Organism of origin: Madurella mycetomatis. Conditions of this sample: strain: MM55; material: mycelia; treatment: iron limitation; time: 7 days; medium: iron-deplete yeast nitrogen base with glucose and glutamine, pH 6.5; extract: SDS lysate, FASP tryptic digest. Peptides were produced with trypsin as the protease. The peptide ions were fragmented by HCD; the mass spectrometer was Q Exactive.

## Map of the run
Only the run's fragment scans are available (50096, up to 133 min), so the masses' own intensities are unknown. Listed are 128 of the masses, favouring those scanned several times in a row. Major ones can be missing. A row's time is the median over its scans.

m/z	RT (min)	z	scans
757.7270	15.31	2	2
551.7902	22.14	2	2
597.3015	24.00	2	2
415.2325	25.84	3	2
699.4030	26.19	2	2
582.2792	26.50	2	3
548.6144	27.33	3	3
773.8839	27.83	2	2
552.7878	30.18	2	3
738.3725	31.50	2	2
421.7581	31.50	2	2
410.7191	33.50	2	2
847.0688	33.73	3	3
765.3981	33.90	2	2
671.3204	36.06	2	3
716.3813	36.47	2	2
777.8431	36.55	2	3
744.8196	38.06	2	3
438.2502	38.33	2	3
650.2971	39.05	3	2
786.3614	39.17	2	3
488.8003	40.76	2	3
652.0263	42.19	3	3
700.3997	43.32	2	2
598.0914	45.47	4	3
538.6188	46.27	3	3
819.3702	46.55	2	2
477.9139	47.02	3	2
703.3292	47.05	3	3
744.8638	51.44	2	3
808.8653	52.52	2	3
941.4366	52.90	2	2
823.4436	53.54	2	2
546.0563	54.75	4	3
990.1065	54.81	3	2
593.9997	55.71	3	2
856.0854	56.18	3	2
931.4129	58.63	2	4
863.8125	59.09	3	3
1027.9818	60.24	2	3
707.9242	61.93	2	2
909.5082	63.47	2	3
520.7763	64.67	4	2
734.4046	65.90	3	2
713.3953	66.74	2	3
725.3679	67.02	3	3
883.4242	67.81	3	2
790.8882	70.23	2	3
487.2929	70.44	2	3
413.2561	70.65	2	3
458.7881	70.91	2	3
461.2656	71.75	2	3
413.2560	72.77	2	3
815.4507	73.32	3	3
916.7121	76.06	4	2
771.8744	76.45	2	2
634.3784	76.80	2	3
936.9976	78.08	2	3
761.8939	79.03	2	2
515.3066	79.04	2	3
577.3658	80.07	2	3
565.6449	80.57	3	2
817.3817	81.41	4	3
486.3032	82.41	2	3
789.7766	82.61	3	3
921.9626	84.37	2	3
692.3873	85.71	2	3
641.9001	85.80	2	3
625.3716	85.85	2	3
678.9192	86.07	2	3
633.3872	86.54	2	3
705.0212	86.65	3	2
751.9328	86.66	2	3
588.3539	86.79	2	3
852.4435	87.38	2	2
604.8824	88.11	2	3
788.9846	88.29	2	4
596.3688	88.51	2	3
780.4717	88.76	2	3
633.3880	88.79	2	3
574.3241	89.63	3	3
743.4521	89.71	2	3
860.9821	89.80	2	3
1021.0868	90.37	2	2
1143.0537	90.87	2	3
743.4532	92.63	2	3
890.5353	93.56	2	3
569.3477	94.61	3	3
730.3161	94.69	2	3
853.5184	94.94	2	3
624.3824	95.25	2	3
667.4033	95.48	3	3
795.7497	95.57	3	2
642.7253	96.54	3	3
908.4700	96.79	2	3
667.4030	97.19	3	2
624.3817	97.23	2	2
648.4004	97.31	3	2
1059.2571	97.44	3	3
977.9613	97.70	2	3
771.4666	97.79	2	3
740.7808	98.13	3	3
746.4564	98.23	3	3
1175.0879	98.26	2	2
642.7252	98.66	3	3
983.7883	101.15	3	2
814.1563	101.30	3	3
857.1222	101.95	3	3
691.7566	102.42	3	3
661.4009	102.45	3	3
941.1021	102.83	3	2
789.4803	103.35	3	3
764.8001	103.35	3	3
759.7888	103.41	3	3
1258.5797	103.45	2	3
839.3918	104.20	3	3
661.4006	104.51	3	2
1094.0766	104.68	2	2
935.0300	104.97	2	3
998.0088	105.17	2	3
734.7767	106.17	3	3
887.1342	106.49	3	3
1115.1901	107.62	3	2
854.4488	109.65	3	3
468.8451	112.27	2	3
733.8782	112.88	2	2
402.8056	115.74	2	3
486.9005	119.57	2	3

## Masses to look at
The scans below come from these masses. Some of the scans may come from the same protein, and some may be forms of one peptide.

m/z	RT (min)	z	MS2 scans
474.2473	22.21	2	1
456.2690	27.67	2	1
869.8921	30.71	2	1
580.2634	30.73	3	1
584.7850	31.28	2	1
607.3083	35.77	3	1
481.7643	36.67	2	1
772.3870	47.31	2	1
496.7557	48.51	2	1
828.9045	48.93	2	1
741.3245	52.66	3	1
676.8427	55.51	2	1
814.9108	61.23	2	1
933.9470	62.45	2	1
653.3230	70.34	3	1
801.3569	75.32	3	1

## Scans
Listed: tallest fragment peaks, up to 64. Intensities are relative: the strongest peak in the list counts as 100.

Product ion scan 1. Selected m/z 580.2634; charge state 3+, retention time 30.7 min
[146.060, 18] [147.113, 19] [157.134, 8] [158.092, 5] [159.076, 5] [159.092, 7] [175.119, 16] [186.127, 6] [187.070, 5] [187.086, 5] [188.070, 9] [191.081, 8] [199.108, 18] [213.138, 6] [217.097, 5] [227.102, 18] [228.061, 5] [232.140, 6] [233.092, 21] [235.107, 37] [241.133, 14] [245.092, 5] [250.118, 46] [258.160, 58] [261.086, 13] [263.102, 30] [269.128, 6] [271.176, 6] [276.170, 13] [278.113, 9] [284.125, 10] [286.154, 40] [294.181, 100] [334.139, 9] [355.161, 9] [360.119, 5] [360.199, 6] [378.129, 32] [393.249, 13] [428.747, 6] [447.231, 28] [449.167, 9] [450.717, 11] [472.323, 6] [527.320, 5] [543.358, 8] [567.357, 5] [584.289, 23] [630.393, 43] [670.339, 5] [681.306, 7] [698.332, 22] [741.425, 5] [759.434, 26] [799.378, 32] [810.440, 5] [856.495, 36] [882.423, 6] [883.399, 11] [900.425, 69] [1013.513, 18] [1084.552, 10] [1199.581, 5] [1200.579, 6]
Leading candidate: NYDFDAITTNHSQGR
Confidence: confident
Identified fragments:
ion	m/z
y1-NH3	158.092
y1	175.119
y2	232.140
a2	250.118
b2-NH3	261.086
b2	278.113
internal FDA	334.139
y3	360.199
internal DFD	378.129
y4	447.231
internal DFDA	449.167
y8++	450.717
y5	584.289
y6-NH3	681.306
y6	698.332
y7	799.378
y8-H2O	882.423
y8-NH3	883.399
y8	900.425
y9	1013.513
y10	1084.552
y11	1199.581
y11 iso1	1200.579
Probably mixed in: STKPLPEGAPESAAIIR (3+, m/z 579.66): y4 472.323, b5 527.320, y5 543.358, y6 630.393, y7 759.434, b8 810.440

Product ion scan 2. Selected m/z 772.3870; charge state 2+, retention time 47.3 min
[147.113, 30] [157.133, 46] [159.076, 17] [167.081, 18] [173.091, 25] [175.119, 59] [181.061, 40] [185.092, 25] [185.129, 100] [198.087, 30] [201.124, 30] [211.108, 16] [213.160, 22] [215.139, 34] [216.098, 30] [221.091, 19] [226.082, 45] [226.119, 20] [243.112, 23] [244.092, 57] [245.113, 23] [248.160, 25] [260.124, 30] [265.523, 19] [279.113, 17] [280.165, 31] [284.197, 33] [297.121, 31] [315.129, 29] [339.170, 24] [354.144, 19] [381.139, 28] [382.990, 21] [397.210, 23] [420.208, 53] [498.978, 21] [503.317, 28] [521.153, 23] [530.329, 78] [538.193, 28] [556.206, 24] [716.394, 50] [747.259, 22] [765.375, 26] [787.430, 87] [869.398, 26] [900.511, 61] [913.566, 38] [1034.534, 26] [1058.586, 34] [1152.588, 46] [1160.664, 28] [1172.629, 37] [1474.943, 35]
Leading candidate: QDQNSALAADLIER
Confidence: confident
Identified fragments:
ion	m/z
y1	175.119
a2	216.098
b2-H2O	226.082
b2	244.092
b3-H2O	354.144
y4	530.329
y6	716.394
y7	787.430
y8	900.511
y10	1058.586
y11	1172.629

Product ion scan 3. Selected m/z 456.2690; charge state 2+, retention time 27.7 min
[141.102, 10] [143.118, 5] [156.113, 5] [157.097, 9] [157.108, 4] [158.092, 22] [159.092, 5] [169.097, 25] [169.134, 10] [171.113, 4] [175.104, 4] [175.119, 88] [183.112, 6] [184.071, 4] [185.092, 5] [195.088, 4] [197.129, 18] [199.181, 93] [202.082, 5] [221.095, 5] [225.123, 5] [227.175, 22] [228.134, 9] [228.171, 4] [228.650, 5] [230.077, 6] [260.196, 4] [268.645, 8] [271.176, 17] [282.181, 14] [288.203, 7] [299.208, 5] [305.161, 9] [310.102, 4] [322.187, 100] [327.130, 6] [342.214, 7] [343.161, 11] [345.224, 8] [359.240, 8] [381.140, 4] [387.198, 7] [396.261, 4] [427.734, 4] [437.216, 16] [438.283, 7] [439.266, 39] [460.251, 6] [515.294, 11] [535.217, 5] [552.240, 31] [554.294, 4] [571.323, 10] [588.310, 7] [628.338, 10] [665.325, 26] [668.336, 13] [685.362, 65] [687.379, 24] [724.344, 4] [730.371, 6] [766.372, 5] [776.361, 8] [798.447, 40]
Leading candidate: ILNDPALR
Confidence: confident
Identified fragments:
ion	m/z
internal PA-CO	141.102
y1-H2O	157.108
y1-NH3	158.092
internal PA	169.097
y1	175.119
a2	199.181
internal ND-CO	202.082
b2	227.175
internal LN	228.134
y4++	228.650
internal ND	230.077
y2-NH3	271.176
internal PAL	282.181
y2	288.203
internal NDP	327.130
y3-NH3	342.214
internal LND	343.161
y3	359.240
y4-H2O	438.283
y4-NH3	439.266
y5-NH3	554.294
y5	571.323
y6-NH3	668.336
y6	685.362
y7	798.447

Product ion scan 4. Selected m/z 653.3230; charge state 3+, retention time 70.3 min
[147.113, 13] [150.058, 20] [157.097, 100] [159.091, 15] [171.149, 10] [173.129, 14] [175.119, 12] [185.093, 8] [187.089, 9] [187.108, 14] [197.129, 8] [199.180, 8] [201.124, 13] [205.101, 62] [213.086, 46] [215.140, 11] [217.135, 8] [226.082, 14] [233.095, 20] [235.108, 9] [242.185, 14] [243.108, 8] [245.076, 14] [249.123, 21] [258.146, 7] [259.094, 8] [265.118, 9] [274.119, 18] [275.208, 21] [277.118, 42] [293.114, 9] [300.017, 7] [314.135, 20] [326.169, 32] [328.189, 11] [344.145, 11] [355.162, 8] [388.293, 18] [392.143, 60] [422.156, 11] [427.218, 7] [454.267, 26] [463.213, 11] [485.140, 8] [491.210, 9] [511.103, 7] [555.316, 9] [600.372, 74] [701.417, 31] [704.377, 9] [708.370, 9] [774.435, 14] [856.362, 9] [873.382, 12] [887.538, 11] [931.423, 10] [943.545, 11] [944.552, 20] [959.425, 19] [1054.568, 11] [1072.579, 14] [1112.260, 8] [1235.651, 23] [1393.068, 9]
Leading candidate: TMFEDVYEELTPDLKK
Confidence: confident
Identified fragments:
ion	m/z
y1	147.113
a2	205.101
b2	233.095
y2	275.208
internal TPD	314.135
internal PDL	326.169
internal EDV	344.145
y3	388.293
internal FED	392.143
internal YEE	422.156
internal LTPD	427.218
internal PDLK	454.267
internal FEDV	491.210
y5	600.372
y6	701.417
y8	943.545
y9-H2O	1054.568
y9	1072.579
y10	1235.651

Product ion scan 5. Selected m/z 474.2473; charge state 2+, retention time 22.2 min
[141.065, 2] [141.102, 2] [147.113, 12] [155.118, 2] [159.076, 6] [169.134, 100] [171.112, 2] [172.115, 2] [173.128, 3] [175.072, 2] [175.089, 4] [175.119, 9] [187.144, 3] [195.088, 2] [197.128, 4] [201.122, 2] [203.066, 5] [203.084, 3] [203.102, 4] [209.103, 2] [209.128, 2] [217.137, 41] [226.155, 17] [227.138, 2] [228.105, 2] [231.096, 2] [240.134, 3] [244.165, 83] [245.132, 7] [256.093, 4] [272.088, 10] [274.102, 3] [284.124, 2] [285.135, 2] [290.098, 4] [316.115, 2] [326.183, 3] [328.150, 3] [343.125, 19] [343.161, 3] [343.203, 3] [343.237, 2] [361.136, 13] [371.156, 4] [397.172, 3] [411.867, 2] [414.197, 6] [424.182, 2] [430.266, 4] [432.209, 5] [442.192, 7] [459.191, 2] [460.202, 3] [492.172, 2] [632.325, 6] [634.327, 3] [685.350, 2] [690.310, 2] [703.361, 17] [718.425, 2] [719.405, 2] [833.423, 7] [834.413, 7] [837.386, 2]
Leading candidate: LMASDSVPK
Confidence: confident
Identified fragments:
ion	m/z
y1	147.113
a2	217.137
y2-H2O	226.155
y2-NH3	227.138
y2	244.165
b2	245.132
internal ASD-H2O	256.093
internal SDS-H2O	272.088
internal ASD	274.102
internal SDS	290.098
y3	343.237
internal ASDS	361.136
y4	430.266
y6	632.325
y7-H2O	685.350
y7	703.361

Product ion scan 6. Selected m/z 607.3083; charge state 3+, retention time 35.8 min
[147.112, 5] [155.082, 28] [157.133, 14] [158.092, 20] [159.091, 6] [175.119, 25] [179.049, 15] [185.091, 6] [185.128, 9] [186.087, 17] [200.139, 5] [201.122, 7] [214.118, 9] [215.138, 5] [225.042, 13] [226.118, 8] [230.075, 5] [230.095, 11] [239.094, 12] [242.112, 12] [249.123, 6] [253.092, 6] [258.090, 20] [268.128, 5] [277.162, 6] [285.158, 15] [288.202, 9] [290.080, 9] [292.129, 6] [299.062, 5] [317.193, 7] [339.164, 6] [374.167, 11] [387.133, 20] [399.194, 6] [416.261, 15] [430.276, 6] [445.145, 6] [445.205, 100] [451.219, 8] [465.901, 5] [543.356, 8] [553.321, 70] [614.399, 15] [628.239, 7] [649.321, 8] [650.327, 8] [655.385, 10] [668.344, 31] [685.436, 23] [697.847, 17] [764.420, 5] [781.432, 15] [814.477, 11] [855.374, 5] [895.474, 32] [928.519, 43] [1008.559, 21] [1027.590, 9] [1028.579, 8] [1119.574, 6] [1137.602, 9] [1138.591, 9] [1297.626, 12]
Leading candidate: LAPGSPC(+57.02)ELNIDHQLR
Confidence: confident
Identified fragments:
ion	m/z
a2	157.133
y1-NH3	158.092
y1	175.119
b2	185.128
internal APG	226.118
internal PGS	242.112
y4++	277.162
y2	288.202
internal PGSP	339.164
internal PC(+57.02)E	387.133
y3	416.261
y4	553.321
internal PGSPC(+57.02)E	628.239
y10++	649.321
y5	668.344
y11++	697.847
y6	781.432
y7	895.474
y8	1008.559
y9	1137.602
y10	1297.626

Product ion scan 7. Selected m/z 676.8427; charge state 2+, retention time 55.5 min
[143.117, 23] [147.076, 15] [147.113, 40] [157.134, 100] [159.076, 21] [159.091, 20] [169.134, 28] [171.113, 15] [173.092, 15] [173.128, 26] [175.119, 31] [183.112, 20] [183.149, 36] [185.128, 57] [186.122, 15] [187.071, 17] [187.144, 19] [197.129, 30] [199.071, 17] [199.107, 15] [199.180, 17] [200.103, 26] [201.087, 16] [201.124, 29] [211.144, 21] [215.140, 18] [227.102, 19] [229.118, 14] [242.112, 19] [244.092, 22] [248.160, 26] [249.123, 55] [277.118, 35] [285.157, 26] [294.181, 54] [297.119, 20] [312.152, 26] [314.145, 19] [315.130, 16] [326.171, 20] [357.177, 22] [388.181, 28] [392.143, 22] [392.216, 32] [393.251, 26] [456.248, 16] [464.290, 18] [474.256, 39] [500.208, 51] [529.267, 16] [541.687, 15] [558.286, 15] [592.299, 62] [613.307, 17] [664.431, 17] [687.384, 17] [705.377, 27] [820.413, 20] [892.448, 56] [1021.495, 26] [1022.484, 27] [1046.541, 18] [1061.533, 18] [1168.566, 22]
Leading candidate: ALFEDAQNAVFK
Confidence: confident
Identified fragments:
ion	m/z
y1	147.113
a2	157.134
b2	185.128
internal NAV	285.157
y2	294.181
internal AQN	314.145
internal DAQ	315.130
internal FED	392.143
y3	393.251
y4	464.290
y8	892.448
y9	1021.495
y10	1168.566

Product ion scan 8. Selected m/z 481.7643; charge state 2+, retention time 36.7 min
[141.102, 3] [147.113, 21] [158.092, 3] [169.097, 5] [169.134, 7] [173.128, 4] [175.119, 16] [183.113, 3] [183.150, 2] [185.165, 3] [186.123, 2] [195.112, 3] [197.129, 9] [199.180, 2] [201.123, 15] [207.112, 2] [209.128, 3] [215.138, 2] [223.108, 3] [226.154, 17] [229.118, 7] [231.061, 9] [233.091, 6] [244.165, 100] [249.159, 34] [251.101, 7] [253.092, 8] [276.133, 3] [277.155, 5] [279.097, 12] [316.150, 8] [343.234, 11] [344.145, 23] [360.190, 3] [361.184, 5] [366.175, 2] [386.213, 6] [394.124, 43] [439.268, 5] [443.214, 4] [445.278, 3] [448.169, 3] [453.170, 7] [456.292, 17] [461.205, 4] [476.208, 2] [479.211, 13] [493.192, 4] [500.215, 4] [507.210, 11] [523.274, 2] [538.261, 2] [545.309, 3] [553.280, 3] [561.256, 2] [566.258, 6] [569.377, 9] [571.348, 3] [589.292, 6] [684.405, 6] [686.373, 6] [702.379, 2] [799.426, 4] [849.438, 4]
Leading candidate: DYIDIVPK
Confidence: confident
Identified fragments:
ion	m/z
y1	147.113
y2-H2O	226.154
y2	244.165
a2	251.101
b2	279.097
y3	343.234
a4	479.211
b4	507.210
y5	571.348
Probably mixed in: YDDIPALR (2+, m/z 481.75): y1 175.119, b3 394.124, y4 456.292, y5 569.377, y6 684.405, y7 799.426

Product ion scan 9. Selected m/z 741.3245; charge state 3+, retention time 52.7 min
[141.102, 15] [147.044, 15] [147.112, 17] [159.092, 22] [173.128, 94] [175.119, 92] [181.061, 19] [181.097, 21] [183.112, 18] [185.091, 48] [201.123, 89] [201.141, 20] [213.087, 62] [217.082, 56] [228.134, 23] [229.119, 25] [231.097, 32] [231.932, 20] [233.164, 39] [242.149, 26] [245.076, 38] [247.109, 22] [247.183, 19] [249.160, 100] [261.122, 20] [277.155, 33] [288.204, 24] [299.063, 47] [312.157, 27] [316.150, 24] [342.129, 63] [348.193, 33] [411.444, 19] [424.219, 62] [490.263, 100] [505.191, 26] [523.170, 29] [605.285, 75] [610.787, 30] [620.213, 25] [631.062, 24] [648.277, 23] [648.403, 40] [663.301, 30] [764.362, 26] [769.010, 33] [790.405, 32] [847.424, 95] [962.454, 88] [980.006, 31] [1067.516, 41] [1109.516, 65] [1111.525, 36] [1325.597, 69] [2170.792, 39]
Leading candidate: YPDEYDLSEFDGGKDSLDR as its M+1 isotope
Confidence: confident
Identified fragments:
ion	m/z
y1	175.119
b2	261.122
internal DLS	316.150
internal PDE	342.129
y8++	424.219
y4	490.263
b4	505.191
internal DEYD	523.170
y5	605.285
y11-H2O++	610.787
y12++	663.301
y7	790.405
y8	847.424
y9	962.454
y10	1109.516
y12	1325.597

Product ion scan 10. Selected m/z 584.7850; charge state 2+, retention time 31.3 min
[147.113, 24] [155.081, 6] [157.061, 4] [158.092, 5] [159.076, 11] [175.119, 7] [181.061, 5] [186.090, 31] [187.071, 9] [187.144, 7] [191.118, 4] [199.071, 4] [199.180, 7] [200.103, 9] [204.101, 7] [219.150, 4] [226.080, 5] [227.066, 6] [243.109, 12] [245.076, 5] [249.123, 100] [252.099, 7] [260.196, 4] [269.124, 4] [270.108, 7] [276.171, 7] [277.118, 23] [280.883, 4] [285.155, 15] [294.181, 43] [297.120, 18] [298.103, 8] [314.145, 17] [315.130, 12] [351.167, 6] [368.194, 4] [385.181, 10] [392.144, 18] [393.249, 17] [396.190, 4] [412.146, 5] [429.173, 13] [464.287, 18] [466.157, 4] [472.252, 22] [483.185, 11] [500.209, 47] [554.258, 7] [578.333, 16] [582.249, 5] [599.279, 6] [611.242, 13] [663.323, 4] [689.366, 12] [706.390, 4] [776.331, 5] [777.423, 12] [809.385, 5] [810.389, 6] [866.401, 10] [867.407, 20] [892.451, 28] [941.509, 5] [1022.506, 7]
Compared with scan 7, the neutral mass is about 184.12 Da lighter. Recurring here: that scan's y1, y2, y3, y4 and y8.
Leading candidate: FEDAQNAVFK
Confidence: confident
Identified fragments:
ion	m/z
y1	147.113
internal DA-CO	159.076
internal DA	187.071
internal AQ	200.103
internal ED-H2O	227.066
internal QN	243.109
internal ED	245.076
a2	249.123
y2-H2O	276.171
b2	277.118
internal NAV	285.155
y2	294.181
internal AQN	314.145
internal DAQ	315.130
internal AQNA	385.181
b3	392.144
y3	393.249
internal DAQN	429.173
y4	464.287
y5	578.333
y6-NH3	689.366
y6	706.390
y7	777.423
y8	892.451

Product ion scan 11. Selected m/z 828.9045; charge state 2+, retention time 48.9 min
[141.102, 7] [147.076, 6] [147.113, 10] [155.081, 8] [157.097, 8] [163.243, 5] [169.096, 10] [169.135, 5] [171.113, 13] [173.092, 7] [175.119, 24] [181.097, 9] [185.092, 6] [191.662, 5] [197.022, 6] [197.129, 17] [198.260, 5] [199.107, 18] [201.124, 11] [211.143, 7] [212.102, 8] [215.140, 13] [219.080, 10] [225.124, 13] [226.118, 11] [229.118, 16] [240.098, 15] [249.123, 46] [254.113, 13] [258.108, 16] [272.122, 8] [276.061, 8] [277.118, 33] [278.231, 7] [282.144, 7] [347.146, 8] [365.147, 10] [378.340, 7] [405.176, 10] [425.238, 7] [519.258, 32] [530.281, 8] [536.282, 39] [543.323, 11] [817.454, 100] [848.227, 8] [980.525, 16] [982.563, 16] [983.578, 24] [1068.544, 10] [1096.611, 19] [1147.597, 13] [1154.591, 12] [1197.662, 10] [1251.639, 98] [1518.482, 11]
Leading candidate: FEQPSSYPALPTYR as its M+1 isotope
Confidence: confident
Identified fragments:
ion	m/z
internal PA-CO	141.102
internal PS-CO	157.097
internal PA	169.096
internal PT-CO	171.113
y1	175.119
internal PT-H2O	181.097
internal PS	185.092
internal PT	199.107
internal LP	211.143
internal QP	226.118
internal EQ-H2O	240.098
a2	249.123
internal PSS-H2O	254.113
internal EQ	258.108
internal PSS	272.122
b2	277.118
b3	405.176
y4-NH3	519.258
y4	536.282
y7	817.454
y8	980.525
y10	1154.591
y11	1251.639

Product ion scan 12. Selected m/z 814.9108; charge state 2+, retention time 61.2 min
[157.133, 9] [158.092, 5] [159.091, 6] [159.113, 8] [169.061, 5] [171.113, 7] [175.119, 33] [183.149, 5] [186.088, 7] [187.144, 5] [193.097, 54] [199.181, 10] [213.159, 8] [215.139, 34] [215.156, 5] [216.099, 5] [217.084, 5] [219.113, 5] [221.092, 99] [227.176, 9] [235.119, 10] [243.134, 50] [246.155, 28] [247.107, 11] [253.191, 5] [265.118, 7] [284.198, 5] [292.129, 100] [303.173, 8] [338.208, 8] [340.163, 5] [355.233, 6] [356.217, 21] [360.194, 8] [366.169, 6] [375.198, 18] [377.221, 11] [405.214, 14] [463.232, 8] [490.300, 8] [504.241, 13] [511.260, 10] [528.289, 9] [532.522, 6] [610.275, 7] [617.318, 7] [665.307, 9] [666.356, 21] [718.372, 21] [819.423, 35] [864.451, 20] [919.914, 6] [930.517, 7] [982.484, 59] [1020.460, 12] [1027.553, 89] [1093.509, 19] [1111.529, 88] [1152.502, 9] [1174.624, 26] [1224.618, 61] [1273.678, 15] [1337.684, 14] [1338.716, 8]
Leading candidate: GYALIEYTTLEEAR
Confidence: confident
Identified fragments:
ion	m/z
y1-NH3	158.092
y1	175.119
internal TL-CO	187.144
a2	193.097
internal LI-CO	199.181
internal TL	215.139
b2	221.092
internal LI	227.176
internal IE	243.134
y2	246.155
internal YT-H2O	247.107
internal YT	265.118
b3	292.129
internal LIE-H2O	338.208
internal LIE	356.217
y3	375.198
a4	377.221
b4	405.214
y4	504.241
y5	617.318
y6	718.372
y7	819.423
y8	982.484
y9-H2O	1093.509
y9	1111.529
y10	1224.618
y11	1337.684

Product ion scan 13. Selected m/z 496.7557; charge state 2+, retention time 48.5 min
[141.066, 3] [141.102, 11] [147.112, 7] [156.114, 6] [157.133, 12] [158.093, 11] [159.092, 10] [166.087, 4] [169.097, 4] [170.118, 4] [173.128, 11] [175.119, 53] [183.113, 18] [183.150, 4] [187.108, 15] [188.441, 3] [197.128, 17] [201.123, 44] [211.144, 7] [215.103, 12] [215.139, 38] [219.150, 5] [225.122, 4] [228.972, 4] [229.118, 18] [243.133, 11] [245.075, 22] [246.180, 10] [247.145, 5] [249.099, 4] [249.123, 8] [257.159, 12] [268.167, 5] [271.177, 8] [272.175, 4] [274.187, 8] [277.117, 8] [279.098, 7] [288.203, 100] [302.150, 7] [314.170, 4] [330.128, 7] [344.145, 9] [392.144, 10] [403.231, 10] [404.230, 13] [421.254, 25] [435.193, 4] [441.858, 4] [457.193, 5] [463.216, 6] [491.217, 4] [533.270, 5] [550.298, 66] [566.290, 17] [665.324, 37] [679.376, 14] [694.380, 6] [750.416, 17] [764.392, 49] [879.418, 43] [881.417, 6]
Leading candidate: IDVDEFVR
Confidence: confident
Identified fragments:
ion	m/z
y1-NH3	158.093
y1	175.119
internal DV-CO	187.108
a2	201.123
internal DV	215.103
internal FV-CO	219.150
b2	229.118
internal DE	245.075
internal FV	247.145
internal EF-CO	249.123
y2-NH3	257.159
y2	274.187
internal EF	277.117
internal DVD	330.128
internal VDE	344.145
internal DEF	392.144
y3-NH3	404.230
y3	421.254
y4-NH3	533.270
y4	550.298
y5	665.324
y6	764.392
y7	879.418

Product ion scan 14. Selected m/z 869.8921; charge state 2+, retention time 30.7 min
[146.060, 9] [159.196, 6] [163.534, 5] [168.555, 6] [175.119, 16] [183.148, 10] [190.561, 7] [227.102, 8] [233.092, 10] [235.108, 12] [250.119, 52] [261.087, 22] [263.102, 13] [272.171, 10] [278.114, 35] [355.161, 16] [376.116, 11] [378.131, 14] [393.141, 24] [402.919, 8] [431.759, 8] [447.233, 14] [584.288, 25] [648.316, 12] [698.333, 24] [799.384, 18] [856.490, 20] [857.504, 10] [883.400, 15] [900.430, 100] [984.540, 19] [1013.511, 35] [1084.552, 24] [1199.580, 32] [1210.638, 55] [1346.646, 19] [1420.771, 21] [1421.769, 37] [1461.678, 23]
The same neutral mass as scan 1, in a different charge state and at about the same time. Recurring here: that scan's y4, y5, y6, y7, y8, y9, y10 and y11.
Leading candidate: NYDFDAITTNHSQGR
Confidence: confident
Identified fragments:
ion	m/z
y1	175.119
internal DF-CO	235.108
a2	250.119
b2-NH3	261.087
internal DF	263.102
b2	278.114
b3-NH3	376.116
internal DFD	378.131
b3	393.141
y4	447.233
y5	584.288
y6	698.333
y7	799.384
y8-NH3	883.400
y8	900.430
y9	1013.511
y10	1084.552
y11	1199.580
y12	1346.646
y13	1461.678

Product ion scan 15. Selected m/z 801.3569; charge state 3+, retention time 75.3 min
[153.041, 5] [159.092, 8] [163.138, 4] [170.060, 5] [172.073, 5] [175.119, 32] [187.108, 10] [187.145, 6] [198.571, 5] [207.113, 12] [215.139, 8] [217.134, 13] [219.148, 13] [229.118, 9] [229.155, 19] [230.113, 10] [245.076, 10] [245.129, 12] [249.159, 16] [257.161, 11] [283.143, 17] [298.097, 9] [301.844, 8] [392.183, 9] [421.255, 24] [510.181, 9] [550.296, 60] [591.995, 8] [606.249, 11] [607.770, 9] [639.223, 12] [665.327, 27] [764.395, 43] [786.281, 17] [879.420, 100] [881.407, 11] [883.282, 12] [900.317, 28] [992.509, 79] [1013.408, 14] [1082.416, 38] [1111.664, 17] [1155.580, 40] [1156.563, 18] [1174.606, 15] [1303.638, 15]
Against scan 13, the neutral mass is about 1409.55 Da heavier. The peaks in common include scan 13's y1, y3, y4, y5, y6 and y7.
Leading candidate: ETHC(+57.02)EENLSFYIDVDEFVR
Confidence: confident
Identified fragments:
ion	m/z
y1	175.119
internal ID	229.118
internal DE	245.076
y2-NH3	257.161
internal HC(+57.02)	298.097
internal YID	392.183
y3	421.255
b4-H2O	510.181
y4	550.296
b5-H2O	639.223
y5	665.327
y6	764.395
b6	786.281
y7	879.420
b7-NH3	883.282
b7	900.317
y8	992.509
b8	1013.408
b9-H2O	1082.416
y9	1155.580

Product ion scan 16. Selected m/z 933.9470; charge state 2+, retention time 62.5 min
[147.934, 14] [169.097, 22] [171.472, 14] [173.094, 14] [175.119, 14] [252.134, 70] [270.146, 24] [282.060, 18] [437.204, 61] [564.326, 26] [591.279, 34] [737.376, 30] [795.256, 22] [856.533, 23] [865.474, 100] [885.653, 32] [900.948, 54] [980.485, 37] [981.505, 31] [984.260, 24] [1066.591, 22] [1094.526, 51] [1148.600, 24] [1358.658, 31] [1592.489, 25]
Leading candidate: no reliable match

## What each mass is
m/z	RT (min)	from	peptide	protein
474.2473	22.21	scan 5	LMASDSVPK	Developmental regulator flbA (A0A175VRL4)
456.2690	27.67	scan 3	ILNDPALR	Developmental regulator flbA (A0A175VRL4)
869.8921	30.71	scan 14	NYDFDAITTNHSQGR	Developmental regulator flbA (A0A175VRL4)
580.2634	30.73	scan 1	NYDFDAITTNHSQGR	Developmental regulator flbA (A0A175VRL4)
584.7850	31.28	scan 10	FEDAQNAVFK	Developmental regulator flbA (A0A175VRL4)
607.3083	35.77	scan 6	LAPGSPC(+57.02)ELNIDHQLR	Developmental regulator flbA (A0A175VRL4)
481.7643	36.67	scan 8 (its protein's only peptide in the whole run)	DYIDIVPK	separase (A0A175WBV0) (rests on one peptide)
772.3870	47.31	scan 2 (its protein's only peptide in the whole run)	QDQNSALAADLIER	Ribosome quality control complex subunit 1 (A0A175WFD7) (rests on one peptide)
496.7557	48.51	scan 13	IDVDEFVR	Developmental regulator flbA (A0A175VRL4)
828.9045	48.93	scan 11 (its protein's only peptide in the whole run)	FEQPSSYPALPTYR as its M+1 isotope	2-oxoisovalerate dehydrogenase subunit alpha (A0A150ASZ4) (rests on one peptide)
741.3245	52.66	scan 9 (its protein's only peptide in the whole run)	YPDEYDLSEFDGGKDSLDR as its M+1 isotope	2-oxoisovalerate dehydrogenase subunit alpha (A0A150ASZ4) (rests on one peptide)
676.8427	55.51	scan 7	ALFEDAQNAVFK	Developmental regulator flbA (A0A175VRL4)
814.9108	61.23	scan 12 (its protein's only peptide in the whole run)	GYALIEYTTLEEAR	RNA-binding protein 8A-A (A0A175VX98) (rests on one peptide)
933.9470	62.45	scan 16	unlabelled	-
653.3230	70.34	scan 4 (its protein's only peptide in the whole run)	TMFEDVYEELTPDLKK	2-oxoisovalerate dehydrogenase subunit alpha (A0A150ASZ4) (rests on one peptide)
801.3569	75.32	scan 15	ETHC(+57.02)EENLSFYIDVDEFVR	Developmental regulator flbA (A0A175VRL4)

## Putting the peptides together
- Scans 1, 3, 5, 6, 7, 10, 13, 14 and 15: 8 peptides of Developmental regulator flbA (MMYC01_208962, A0A175VRL4). These scans cover residues 517-524, 533-551, 588-603, 629-649 and 662-676 of its 688 residues.
- Scans 4, 9 and 11: 3 peptides of 2-oxoisovalerate dehydrogenase subunit alpha (MMYC01_200090, A0A150ASZ4). These scans cover residues 69-82, 416-431 and 443-461 of its 461 residues.